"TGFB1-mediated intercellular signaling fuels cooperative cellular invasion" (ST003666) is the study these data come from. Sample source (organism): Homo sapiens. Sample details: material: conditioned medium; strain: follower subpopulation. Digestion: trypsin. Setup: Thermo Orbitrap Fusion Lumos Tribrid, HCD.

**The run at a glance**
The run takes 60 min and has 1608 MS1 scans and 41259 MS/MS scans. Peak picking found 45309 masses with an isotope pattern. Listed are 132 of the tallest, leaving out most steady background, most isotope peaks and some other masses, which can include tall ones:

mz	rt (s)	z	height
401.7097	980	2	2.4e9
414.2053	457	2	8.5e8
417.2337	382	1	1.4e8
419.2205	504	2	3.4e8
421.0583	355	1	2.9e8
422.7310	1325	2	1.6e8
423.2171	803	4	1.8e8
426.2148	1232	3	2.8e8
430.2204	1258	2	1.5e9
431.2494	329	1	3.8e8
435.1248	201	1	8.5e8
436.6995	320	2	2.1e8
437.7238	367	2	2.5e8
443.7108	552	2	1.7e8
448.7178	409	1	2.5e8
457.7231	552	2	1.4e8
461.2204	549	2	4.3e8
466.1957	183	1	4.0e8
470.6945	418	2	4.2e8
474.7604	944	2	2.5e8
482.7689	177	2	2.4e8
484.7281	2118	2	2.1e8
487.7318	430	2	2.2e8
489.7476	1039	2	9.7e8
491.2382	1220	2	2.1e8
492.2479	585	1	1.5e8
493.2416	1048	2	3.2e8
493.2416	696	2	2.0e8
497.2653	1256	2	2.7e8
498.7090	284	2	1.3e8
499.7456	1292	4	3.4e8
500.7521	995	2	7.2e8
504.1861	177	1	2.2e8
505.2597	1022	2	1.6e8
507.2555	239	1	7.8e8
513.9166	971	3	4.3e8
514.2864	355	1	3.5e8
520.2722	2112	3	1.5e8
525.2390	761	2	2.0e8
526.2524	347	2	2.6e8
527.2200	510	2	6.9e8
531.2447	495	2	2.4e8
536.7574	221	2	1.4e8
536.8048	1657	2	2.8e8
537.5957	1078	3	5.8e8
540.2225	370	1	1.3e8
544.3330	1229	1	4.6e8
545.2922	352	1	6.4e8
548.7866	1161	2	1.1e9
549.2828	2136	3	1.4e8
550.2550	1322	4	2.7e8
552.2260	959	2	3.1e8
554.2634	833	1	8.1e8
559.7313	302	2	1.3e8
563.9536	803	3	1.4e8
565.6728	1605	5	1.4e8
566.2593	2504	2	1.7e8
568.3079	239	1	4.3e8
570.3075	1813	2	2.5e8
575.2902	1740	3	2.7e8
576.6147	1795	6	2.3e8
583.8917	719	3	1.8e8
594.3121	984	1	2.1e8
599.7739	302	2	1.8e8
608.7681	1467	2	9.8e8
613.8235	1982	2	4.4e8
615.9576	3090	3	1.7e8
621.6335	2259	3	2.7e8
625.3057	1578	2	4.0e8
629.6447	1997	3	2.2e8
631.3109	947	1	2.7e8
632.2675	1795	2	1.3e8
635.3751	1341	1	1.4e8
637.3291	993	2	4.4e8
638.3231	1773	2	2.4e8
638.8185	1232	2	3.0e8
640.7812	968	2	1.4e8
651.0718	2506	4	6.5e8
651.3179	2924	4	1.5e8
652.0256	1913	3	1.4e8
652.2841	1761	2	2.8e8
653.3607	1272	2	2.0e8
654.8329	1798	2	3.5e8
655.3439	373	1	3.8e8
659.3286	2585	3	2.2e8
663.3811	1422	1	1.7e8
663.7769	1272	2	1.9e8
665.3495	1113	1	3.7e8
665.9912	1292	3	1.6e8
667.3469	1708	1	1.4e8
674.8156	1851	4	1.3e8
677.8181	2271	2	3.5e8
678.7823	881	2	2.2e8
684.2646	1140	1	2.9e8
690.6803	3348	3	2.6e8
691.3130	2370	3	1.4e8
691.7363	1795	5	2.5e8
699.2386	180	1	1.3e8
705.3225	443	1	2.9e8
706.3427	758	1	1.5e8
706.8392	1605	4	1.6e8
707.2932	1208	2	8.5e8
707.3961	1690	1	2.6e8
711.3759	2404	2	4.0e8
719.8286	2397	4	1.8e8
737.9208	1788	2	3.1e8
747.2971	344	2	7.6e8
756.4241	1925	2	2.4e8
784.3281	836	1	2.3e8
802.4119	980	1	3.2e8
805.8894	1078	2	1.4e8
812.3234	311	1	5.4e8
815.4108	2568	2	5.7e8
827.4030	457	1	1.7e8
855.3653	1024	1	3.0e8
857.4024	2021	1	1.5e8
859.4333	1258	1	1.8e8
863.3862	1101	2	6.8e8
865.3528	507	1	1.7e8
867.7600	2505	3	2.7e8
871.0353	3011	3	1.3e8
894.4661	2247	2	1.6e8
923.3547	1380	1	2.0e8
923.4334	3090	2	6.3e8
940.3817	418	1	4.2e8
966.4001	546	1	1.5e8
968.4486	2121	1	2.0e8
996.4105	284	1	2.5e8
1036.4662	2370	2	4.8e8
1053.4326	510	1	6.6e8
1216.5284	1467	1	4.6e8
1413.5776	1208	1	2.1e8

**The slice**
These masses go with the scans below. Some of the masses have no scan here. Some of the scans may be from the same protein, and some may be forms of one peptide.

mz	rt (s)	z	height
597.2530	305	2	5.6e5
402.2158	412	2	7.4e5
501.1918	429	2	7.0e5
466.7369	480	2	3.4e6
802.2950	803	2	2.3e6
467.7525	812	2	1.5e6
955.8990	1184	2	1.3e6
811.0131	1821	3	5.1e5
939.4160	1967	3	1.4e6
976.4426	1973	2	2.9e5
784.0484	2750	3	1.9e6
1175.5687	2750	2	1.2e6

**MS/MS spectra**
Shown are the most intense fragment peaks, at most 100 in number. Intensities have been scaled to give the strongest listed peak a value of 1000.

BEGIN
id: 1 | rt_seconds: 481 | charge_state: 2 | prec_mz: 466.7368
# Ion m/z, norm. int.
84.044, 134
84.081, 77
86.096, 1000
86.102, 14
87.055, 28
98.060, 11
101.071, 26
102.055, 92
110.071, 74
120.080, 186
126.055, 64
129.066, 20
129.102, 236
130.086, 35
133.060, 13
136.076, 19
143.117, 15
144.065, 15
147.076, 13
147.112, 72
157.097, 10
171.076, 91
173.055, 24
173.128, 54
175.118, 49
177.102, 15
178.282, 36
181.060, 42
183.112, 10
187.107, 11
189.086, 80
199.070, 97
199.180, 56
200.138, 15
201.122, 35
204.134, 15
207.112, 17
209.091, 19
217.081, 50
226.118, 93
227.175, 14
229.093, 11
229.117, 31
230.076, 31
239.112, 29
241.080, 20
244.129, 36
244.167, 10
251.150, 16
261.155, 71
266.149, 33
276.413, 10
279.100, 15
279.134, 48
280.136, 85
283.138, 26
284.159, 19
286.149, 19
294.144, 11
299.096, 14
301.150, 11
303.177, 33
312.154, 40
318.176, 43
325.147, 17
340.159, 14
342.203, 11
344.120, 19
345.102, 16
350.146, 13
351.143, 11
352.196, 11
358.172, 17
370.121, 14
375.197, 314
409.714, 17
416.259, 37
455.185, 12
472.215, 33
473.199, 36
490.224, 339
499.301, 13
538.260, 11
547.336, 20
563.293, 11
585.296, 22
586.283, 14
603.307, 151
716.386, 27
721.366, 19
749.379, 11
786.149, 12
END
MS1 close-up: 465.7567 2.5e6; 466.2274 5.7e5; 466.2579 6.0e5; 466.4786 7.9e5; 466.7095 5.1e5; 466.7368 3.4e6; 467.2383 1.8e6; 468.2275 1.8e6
Peptide call: ESLLDGGNK (confident, 99%)
Fragment ions:
* 84.044 = immonium E-H2O
* 84.081 = immonium K-NH3
* 86.096 = immonium L/I
* 87.055 = immonium N
* 102.055 = a1
* 129.102 = y1-H2O
* 130.086 = y1-NH3
* 147.112 = y1
* 173.055 = internal DG
* 173.128 = internal SL-CO
* 183.112 = internal SL-H2O
* 189.086 = a2
* 199.070 = b2-H2O
* 199.180 = internal LL-CO
* 201.122 = internal SL
* 217.081 = b2
* 227.175 = internal LL
* 229.093 = internal GGN
* 229.117 = internal LD
* 230.076 = internal DGG
* 244.129 = y2-NH3
* 261.155 = y2
* 301.150 = y3-NH3
* 312.154 = b3-H2O
* 318.176 = y3
* 342.203 = internal LLD
* 344.120 = internal DGGN
* 358.172 = y4-NH3
* 375.197 = y4
* 472.215 = y5-H2O
* 473.199 = y5-NH3
* 490.224 = y5
* 585.296 = y6-H2O
* 586.283 = y6-NH3
* 603.307 = y6
* 716.386 = y7

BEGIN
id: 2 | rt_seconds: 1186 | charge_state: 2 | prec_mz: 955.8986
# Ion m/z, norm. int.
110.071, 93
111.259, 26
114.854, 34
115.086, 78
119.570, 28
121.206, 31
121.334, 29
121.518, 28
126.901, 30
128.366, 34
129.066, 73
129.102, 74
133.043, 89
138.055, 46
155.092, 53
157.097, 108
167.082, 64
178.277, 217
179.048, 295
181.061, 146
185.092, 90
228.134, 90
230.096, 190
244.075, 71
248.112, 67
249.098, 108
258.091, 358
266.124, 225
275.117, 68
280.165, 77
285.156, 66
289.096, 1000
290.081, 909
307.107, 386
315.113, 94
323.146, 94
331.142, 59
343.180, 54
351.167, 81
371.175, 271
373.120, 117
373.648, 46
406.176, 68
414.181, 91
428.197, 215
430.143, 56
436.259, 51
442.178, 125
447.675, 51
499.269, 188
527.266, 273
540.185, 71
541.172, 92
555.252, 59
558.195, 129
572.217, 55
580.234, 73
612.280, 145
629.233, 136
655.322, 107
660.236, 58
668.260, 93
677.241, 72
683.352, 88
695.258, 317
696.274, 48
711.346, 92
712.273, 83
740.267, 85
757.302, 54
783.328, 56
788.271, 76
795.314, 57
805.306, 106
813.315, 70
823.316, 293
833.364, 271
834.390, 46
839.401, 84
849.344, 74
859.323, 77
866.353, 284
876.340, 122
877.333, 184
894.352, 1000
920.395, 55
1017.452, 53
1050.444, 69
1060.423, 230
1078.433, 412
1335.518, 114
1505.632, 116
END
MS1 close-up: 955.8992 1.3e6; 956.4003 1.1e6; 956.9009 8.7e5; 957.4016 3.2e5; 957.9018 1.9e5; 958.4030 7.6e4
Peptide call: HQGPC(+57.02)DQAPSPC(+57.02)LGVQC(+57.02) (confident, 99%)
Fragment ions:
* 110.071 = immonium H
* 129.102 = internal GV-CO
* 133.043 = immonium C(cam)
* 157.097 = internal GV
* 167.082 = internal PS-H2O
* 179.048 = y1
* 185.092 = internal PS
* 228.134 = internal VQ
* 230.096 = internal PC(+57.02)-CO
* 248.112 = b2-H2O
* 249.098 = b2-NH3
* 258.091 = internal PC(+57.02)
* 266.124 = b2
* 285.156 = internal GVQ
* 289.096 = y2-H2O
* 290.081 = y2-NH3
* 307.107 = y2
* 315.113 = internal GPC(+57.02)
* 323.146 = b3
* 331.142 = internal C(+57.02)LG
* 371.175 = internal PC(+57.02)L
* 373.120 = internal PC(+57.02)D
* 406.176 = y3
* 428.197 = internal PC(+57.02)LG
* 442.178 = internal PSPC(+57.02)
* 447.675 = b8++
* 527.266 = internal PC(+57.02)LGV
* 572.217 = internal PC(+57.02)DQA
* 580.234 = b5
* 612.280 = internal PSPC(+57.02)LG
* 655.322 = internal PC(+57.02)LGVQ
* 668.260 = b12++
* 677.241 = b6-H2O
* 695.258 = b6
* 795.314 = a7
* 805.306 = b7-H2O
* 823.316 = b7
* 833.364 = y7
* 866.353 = a8
* 876.340 = b8-H2O
* 877.333 = b8-NH3
* 894.352 = b8
* 920.395 = y8
* 1017.452 = y9
* 1050.444 = a10
* 1060.423 = b10-H2O
* 1078.433 = b10
* 1335.518 = b12
* 1505.632 = b14

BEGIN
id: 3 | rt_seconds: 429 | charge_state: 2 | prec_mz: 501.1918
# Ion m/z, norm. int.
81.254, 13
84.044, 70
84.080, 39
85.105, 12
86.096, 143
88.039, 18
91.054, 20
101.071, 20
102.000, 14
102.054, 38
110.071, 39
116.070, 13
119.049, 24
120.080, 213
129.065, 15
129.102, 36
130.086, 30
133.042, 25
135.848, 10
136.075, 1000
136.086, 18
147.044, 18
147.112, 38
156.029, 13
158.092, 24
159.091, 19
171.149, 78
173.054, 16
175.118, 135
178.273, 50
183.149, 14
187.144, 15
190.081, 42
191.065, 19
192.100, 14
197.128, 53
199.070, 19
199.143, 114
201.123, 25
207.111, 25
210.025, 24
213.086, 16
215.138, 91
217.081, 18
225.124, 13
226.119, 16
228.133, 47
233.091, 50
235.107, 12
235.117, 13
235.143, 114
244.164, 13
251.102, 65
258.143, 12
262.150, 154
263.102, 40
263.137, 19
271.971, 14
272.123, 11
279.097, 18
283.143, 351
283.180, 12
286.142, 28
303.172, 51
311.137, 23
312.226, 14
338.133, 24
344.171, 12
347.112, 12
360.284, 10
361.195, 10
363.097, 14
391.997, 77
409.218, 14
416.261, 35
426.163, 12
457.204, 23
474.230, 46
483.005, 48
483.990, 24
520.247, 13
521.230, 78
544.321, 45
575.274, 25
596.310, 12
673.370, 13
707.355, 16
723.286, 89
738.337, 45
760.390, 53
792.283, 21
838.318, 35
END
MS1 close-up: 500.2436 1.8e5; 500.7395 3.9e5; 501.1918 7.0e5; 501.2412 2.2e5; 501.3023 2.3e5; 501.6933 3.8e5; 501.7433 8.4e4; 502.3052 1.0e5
Peptide call: YDSDC(+57.02)WR (possible, 45%); other (possible, 55%)
Fragment ions:
* 88.039 = immonium D
* 133.042 = immonium C(cam)
* 136.075 = immonium Y
* 158.092 = y1-NH3
* 159.091 = immonium W
* 175.118 = y1
* 251.102 = a2
* 279.097 = b2
* 338.133 = a3
* 344.171 = y2-NH3
* 361.195 = y2
* 363.097 = internal SDC(+57.02)
* 521.230 = y3
* 723.286 = y5
* 838.318 = y6

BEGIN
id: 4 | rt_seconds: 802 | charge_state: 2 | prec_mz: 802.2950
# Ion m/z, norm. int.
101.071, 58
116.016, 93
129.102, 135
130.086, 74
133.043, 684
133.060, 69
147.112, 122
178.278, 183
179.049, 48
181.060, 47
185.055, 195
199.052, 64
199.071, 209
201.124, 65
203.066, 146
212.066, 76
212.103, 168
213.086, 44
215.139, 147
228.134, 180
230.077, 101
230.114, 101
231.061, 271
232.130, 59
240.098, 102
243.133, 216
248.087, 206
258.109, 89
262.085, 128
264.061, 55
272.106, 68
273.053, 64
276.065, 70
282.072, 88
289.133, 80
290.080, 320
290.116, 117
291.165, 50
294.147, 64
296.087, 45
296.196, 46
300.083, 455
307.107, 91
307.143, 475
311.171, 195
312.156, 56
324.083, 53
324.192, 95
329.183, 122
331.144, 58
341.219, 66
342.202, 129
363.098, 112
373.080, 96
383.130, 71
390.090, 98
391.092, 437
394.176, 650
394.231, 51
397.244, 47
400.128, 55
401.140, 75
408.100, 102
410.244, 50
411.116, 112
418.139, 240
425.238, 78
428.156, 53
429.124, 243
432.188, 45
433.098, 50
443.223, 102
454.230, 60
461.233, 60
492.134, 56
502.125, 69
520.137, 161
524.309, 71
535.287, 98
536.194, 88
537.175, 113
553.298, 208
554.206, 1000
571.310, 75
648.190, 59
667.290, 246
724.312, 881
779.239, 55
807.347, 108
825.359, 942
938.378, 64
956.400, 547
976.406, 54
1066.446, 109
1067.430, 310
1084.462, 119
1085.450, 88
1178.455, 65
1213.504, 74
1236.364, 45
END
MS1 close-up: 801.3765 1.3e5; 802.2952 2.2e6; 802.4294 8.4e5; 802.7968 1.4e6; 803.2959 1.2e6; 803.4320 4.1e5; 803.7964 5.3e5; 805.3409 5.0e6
Peptide call: DDC(+57.02)EQMTGLC(+57.02)SC(+57.02)K (confident, 99%)
Fragment ions:
* 101.071 = immonium Q
* 129.102 = y1-H2O
* 130.086 = y1-NH3
* 133.043 = immonium C(cam)
* 147.112 = y1
* 203.066 = a2
* 230.114 = internal EQ-CO
* 231.061 = b2
* 240.098 = internal EQ-H2O
* 258.109 = internal EQ
* 262.085 = internal C(+57.02)E-CO
* 276.065 = internal DC(+57.02)
* 289.133 = y2-H2O
* 290.080 = internal C(+57.02)E
* 290.116 = y2-NH3
* 307.143 = y2
* 331.144 = internal GLC(+57.02)
* 363.098 = a3
* 373.080 = b3-H2O
* 390.090 = internal C(+57.02)SC(+57.02)-H2O
* 391.092 = b3
* 394.176 = y3
* 400.128 = internal C(+57.02)EQ-H2O
* 408.100 = internal C(+57.02)SC(+57.02)
* 418.139 = internal C(+57.02)EQ
* 502.125 = b4-H2O
* 520.137 = b4
* 536.194 = y4-H2O
* 537.175 = y4-NH3
* 554.206 = y4
* 648.190 = b5
* 667.290 = y5
* 724.312 = y6
* 779.239 = b6
* 807.347 = y7-H2O
* 825.359 = y7
* 956.400 = y8
* 1066.446 = y9-H2O
* 1067.430 = y9-NH3
* 1084.462 = y9
* 1213.504 = y10

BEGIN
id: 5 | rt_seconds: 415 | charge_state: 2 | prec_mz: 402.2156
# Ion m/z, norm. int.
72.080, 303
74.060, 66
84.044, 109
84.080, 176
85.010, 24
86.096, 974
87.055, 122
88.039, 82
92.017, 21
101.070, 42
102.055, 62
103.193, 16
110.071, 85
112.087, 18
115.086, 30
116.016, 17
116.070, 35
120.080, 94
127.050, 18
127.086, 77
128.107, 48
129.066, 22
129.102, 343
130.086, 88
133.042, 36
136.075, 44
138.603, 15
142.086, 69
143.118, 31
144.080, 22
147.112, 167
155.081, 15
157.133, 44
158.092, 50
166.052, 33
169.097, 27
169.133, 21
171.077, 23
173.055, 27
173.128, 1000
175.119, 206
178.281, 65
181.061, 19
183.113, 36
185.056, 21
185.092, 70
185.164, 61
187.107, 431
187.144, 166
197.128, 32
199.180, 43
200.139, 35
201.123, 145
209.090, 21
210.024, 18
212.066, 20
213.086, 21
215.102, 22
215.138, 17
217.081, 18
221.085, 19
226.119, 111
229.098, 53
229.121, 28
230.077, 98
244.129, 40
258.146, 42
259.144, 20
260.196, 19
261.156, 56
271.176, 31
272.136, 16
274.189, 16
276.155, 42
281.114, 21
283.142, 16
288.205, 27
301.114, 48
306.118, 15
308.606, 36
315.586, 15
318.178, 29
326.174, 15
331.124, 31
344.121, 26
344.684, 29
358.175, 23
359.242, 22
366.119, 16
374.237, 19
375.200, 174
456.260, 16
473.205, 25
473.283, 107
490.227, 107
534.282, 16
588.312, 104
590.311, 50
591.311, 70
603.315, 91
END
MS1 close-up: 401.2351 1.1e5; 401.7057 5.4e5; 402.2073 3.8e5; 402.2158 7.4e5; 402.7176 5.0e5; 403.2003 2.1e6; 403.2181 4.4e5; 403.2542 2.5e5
Compared with scan 1, this peptide measures about 129.04 Da lighter. The peaks in common include scan 1's y1, y2, y3, y4, y5 and y6.
Peptide call: SLLDGGNK (confident, 99%)
Fragment ions:
* 84.080 = immonium K-NH3
* 86.096 = immonium L/I
* 87.055 = immonium N
* 88.039 = immonium D
* 129.102 = y1-H2O
* 130.086 = y1-NH3
* 147.112 = y1
* 173.128 = a2
* 183.113 = b2-H2O
* 201.123 = b2
* 230.077 = internal DGG
* 244.129 = y2-NH3
* 261.156 = y2
* 318.178 = y3
* 344.121 = internal DGGN
* 358.175 = y4-NH3
* 375.200 = y4
* 473.205 = y5-NH3
* 490.227 = y5
* 603.315 = y6

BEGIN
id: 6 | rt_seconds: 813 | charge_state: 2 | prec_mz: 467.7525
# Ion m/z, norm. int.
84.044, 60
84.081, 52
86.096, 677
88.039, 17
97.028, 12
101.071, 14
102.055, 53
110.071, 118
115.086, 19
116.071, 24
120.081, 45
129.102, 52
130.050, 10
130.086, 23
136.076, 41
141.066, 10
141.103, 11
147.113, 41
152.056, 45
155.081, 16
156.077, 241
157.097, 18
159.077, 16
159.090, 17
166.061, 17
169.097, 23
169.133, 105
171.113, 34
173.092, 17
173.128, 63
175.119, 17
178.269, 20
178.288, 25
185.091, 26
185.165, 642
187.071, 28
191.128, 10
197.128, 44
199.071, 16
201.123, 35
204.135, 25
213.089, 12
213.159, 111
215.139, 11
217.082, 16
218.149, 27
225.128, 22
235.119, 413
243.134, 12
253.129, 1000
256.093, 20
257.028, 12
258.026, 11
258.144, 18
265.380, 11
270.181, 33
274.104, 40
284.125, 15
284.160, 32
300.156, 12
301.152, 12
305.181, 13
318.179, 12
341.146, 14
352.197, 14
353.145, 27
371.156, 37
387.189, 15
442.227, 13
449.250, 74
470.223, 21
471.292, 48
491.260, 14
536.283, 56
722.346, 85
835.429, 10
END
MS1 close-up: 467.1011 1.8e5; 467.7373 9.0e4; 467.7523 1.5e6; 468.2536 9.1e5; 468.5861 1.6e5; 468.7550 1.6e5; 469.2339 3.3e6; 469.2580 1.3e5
Peptide call: VLGESPVPH (confident, 99%)
Fragment ions:
* 84.044 = immonium E-H2O
* 86.096 = immonium L/I
* 102.055 = immonium E
* 110.071 = immonium H
* 156.077 = y1
* 157.097 = internal SP-CO
* 159.077 = internal GE-CO
* 169.133 = internal PV-CO
* 171.113 = internal LG
* 185.091 = internal SP
* 185.165 = a2
* 187.071 = internal GE
* 197.128 = internal PV
* 199.071 = internal ES-H2O
* 213.159 = b2
* 217.082 = internal ES
* 225.128 = y4++
* 235.119 = y2-H2O
* 253.129 = y2
* 256.093 = internal GES-H2O
* 270.181 = b3
* 274.104 = internal GES
* 284.160 = internal SPV
* 300.156 = internal LGE
* 352.197 = y3
* 371.156 = internal GESP
* 387.189 = internal LGES
* 449.250 = y4
* 536.283 = y5
* 722.346 = y7
* 835.429 = y8

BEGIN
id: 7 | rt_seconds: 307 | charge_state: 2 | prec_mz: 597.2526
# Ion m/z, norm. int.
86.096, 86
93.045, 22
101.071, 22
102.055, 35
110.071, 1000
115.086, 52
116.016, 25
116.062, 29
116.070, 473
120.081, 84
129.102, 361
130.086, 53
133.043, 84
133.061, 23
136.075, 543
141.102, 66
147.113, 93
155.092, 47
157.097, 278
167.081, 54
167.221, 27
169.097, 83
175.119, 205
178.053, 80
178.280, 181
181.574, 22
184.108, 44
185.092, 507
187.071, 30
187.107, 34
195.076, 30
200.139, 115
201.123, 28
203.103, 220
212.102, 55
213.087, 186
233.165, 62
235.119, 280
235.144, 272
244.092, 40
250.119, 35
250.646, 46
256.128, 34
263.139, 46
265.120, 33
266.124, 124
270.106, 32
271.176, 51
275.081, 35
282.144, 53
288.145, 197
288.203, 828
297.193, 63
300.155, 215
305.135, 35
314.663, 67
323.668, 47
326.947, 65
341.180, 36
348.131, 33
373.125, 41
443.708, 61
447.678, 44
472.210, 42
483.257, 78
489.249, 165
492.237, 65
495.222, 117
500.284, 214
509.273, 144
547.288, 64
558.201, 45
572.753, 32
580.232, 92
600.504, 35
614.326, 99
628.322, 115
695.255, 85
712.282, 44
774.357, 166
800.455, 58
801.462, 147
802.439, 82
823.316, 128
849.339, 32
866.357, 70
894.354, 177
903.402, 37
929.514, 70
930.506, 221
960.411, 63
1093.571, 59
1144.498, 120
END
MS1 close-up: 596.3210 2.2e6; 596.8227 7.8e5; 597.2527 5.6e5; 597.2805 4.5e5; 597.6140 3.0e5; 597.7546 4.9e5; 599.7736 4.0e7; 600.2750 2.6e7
Compared with scan 2, this peptide measures about 717.29 Da lighter. Recurring here: that scan's b2, b5, b6, b7, b8 and b8++. Moved by the same mass: scan 2's y7 to 116.070 (y1 here), y8 to 203.103 (y2 here), y9 to 300.155 (y3 here).
Peptide call: HQGPC(+57.02)DQAPSP (confident, 99%)
Fragment ions:
* 101.071 = immonium Q
* 110.071 = immonium H
* 116.070 = y1
* 133.043 = immonium C(cam)
* 185.092 = y2-H2O
* 203.103 = y2
* 256.128 = internal APS
* 266.124 = b2
* 282.144 = y3-H2O
* 300.155 = y3
* 305.135 = b3-H2O
* 348.131 = b6++
* 447.678 = b8++
* 580.232 = b5
* 695.255 = b6
* 823.316 = b7
* 866.357 = a8
* 894.354 = b8

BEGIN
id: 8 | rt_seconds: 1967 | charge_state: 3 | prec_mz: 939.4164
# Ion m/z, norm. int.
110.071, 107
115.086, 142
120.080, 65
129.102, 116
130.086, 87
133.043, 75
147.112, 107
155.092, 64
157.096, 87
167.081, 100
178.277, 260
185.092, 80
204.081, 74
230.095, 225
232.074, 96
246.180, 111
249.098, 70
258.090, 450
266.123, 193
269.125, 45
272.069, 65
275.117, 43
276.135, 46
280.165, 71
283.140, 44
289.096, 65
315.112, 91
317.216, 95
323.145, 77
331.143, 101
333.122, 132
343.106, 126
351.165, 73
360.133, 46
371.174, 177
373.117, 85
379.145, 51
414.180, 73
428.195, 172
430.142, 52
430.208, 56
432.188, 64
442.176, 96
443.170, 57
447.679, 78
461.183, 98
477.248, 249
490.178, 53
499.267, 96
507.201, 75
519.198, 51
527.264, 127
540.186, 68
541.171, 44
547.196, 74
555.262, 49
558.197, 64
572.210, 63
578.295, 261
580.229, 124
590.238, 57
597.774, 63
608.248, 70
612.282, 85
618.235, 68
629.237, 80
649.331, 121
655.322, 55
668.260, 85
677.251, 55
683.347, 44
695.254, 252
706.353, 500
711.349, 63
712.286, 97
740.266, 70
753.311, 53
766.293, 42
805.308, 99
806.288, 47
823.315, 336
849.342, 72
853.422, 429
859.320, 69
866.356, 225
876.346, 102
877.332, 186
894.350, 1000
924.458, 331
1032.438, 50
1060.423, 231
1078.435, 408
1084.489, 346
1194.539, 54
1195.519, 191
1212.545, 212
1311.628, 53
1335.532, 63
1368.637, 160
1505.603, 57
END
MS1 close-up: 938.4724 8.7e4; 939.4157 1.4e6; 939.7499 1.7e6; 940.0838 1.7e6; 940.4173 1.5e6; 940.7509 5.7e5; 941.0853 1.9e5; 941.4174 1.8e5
Relative to scan 2, this peptide measures about 905.44 Da heavier. Recurring here: scan 2's b3, b5, b6, b7, b8, b8++, b10 and b12++. Shifted by that mass: scan 2's y1 to 1084.489 (y10 here), y2 to 1212.545 (y11 here).
Peptide call: HQGPC(+57.02)DQAPSPC(+57.02)LGVQC(+57.02)AFGATC(+57.02)AVK (confident, 99%)
Fragment ions:
* 110.071 = immonium H
* 120.080 = immonium F
* 129.102 = y1-H2O
* 130.086 = y1-NH3
* 133.043 = immonium C(cam)
* 147.112 = y1
* 157.096 = internal GV
* 167.081 = internal PS-H2O
* 185.092 = internal PS
* 204.081 = internal C(+57.02)A-CO
* 230.095 = internal PC(+57.02)-CO
* 232.074 = internal C(+57.02)A
* 246.180 = y2
* 249.098 = b2-NH3
* 258.090 = internal PC(+57.02)
* 266.123 = b2
* 276.135 = internal AFG
* 283.140 = internal QGP
* 289.096 = internal QC(+57.02)
* 315.112 = internal GPC(+57.02)
* 317.216 = y3
* 323.145 = b3
* 331.143 = internal C(+57.02)LG
* 333.122 = internal ATC(+57.02)
* 360.133 = internal QC(+57.02)A
* 371.174 = internal PC(+57.02)L
* 373.117 = internal PC(+57.02)D
* 379.145 = internal C(+57.02)AF
* 428.195 = internal PC(+57.02)LG
* 430.208 = internal C(+57.02)LGV
* 432.188 = internal TC(+57.02)AV
* 442.176 = internal PSPC(+57.02)
* 443.170 = internal QGPC(+57.02)
* 447.679 = b8++
* 477.248 = y4
* 507.201 = internal QC(+57.02)AF
* 527.264 = internal PC(+57.02)LGV
* 555.262 = internal PSPC(+57.02)L
* 572.210 = internal PC(+57.02)DQA
* 578.295 = y5
* 580.229 = b5
* 597.774 = y11-H2O++
* 612.282 = internal PSPC(+57.02)LG
* 649.331 = y6
* 655.322 = internal PC(+57.02)LGVQ
* 668.260 = b12++
* 677.251 = b6-H2O
* 695.254 = b6
* 706.353 = y7
* 753.311 = b14++
* 805.308 = b7-H2O
* 806.288 = b7-NH3
* 823.315 = b7
* 853.422 = y8
* 866.356 = a8
* 876.346 = b8-H2O
* 877.332 = b8-NH3
* 894.350 = b8
* 924.458 = y9
* 1060.423 = b10-H2O
* 1078.435 = b10
* 1084.489 = y10
* 1194.539 = y11-H2O
* 1195.519 = y11-NH3
* 1212.545 = y11
* 1368.637 = y13

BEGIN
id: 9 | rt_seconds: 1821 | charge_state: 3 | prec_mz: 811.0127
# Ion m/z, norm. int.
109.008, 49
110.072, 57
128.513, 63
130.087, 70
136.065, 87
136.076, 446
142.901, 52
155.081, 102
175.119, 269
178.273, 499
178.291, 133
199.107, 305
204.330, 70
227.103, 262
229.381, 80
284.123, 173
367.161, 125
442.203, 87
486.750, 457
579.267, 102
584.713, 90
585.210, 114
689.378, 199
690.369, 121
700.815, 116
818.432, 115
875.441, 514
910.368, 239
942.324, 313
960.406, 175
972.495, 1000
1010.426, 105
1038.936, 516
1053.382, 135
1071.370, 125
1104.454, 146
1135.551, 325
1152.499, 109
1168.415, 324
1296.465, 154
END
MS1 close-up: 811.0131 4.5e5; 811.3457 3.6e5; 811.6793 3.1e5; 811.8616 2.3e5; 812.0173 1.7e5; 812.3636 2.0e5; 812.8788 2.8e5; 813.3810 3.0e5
Peptide call: GAPEGTVC(+57.02)GSDGADYPGEC(+57.02)QLLR + a sodium ion in place of a proton (+21.982 Da) (site open) (possible, 40%); other (possible, 60%)
Fragment ions:
* 136.076 = immonium Y
* 155.081 = internal PG
* 175.119 = y1
* 199.107 = internal PE-CO
* 227.103 = internal PE
* 284.123 = internal PEG
* 486.750 = y8++
* 689.378 = y5
* 700.815 = y12++
* 818.432 = y6
* 875.441 = y7
* 910.368 = y16++
* 972.495 = y8
* 1010.426 = y18++
* 1038.936 = y19++
* 1135.551 = y9
* 1296.465 = b14

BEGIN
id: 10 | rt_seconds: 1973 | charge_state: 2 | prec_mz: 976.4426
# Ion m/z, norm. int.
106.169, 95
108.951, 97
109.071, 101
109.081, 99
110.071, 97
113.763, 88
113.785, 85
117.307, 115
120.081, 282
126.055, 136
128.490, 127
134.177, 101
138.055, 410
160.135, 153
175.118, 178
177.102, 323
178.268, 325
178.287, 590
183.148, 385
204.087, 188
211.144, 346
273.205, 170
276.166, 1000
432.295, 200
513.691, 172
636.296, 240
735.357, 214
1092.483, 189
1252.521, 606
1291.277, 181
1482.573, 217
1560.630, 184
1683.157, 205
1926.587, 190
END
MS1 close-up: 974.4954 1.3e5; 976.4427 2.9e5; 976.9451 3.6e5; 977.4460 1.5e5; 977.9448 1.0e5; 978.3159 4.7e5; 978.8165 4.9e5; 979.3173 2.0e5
Peptide call: GFGDPLIC(+57.02)DNQVSTGDTR (probable, 90%)
Fragment ions:
* 120.081 = immonium F
* 175.118 = y1
* 177.102 = a2
* 276.166 = y2
* 636.296 = y6
* 735.357 = y7
* 1092.483 = y10
* 1252.521 = y11

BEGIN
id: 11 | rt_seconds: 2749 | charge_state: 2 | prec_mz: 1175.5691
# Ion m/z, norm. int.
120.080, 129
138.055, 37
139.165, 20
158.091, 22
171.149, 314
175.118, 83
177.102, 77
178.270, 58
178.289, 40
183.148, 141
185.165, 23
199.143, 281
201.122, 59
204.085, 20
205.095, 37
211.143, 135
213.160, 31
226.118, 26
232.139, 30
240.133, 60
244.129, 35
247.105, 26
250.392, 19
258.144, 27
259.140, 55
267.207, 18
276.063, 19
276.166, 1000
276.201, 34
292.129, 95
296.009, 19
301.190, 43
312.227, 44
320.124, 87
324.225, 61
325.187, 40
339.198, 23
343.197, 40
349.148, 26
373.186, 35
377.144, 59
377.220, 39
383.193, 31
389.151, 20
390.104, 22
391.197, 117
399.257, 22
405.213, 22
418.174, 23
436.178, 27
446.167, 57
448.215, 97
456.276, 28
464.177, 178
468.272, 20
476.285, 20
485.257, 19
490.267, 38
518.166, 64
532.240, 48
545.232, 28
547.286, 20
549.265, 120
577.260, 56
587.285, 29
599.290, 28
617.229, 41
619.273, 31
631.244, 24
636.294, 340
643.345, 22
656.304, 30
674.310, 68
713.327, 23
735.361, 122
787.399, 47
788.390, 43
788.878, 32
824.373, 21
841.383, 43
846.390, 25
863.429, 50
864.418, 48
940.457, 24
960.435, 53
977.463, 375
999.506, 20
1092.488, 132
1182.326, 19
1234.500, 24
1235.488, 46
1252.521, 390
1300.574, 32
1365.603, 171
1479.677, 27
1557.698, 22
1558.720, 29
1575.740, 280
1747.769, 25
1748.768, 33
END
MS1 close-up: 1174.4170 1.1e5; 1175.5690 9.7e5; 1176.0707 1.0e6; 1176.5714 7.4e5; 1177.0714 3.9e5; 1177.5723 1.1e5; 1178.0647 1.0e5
Compared with scan 10, the neutral mass is about 398.25 Da heavier. The peaks in common include scan 10's y1, y2, y6, y7, y10 and y11.
Peptide call: VVISGFGDPLIC(+57.02)DNQVSTGDTR (confident, 99%)
Fragment ions:
* 120.080 = immonium F
* 158.091 = y1-NH3
* 171.149 = a2
* 175.118 = y1
* 177.102 = internal GF-CO
* 183.148 = internal PL-CO
* 185.165 = internal VI-CO
* 199.143 = b2
* 201.122 = internal IS
* 205.095 = internal GF
* 211.143 = internal PL
* 213.160 = internal VI
* 240.133 = internal ISG-H2O
* 258.144 = internal ISG
* 259.140 = y2-NH3
* 276.063 = internal C(+57.02)D
* 276.166 = y2
* 292.129 = internal SGF
* 312.227 = b3
* 320.124 = internal FGD
* 324.225 = internal PLI
* 349.148 = internal SGFG
* 373.186 = y3-H2O
* 377.144 = internal GFGD
* 383.193 = internal GDPL
* 389.151 = internal IC(+57.02)D
* 390.104 = internal C(+57.02)DN
* 391.197 = y3
* 399.257 = b4
* 405.213 = internal ISGF
* 448.215 = y4
* 456.276 = b5
* 518.166 = internal C(+57.02)DNQ
* 532.240 = y5-NH3
* 549.265 = y5
* 619.273 = y6-NH3
* 636.294 = y6
* 713.327 = internal PLIC(+57.02)DN
* 735.361 = y7
* 846.390 = y8-NH3
* 960.435 = y9-NH3
* 977.463 = y9
* 1092.488 = y10
* 1234.500 = y11-H2O
* 1235.488 = y11-NH3
* 1252.521 = y11
* 1365.603 = y12
* 1558.720 = y14-NH3
* 1575.740 = y14

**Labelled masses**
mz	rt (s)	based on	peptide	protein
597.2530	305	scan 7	HQGPC(+57.02)DQAPSP	AGRN
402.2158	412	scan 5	SLLDGGNK	AGRN
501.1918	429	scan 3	YDSDC(+57.02)WR (only a guess)	AGRN, if the peptide is right
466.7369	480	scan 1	ESLLDGGNK	AGRN
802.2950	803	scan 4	DDC(+57.02)EQMTGLC(+57.02)SC(+57.02)K	AGRN
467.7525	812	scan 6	VLGESPVPH	a variant or close relative of AGRN
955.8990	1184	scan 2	HQGPC(+57.02)DQAPSPC(+57.02)LGVQC(+57.02)	AGRN
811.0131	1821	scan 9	GAPEGTVC(+57.02)GSDGADYPGEC(+57.02)QLLR with a sodium ion in place of a proton (+21.982 Da); the site is not settled (only a guess)	AGRN, if the peptide is right
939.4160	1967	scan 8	HQGPC(+57.02)DQAPSPC(+57.02)LGVQC(+57.02)AFGATC(+57.02)AVK	AGRN
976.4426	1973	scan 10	GFGDPLIC(+57.02)DNQVSTGDTR	AGRN
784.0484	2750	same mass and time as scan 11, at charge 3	VVISGFGDPLIC(+57.02)DNQVSTGDTR	AGRN
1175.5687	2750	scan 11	VVISGFGDPLIC(+57.02)DNQVSTGDTR	AGRN

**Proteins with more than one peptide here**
- Scans 1, 2, 4, 5, 6, 7, 8, 10 and 11: 9 peptides of Agrin (AGRN, O00468) or of its close relatives. Scans 3 and 9 may belong here too.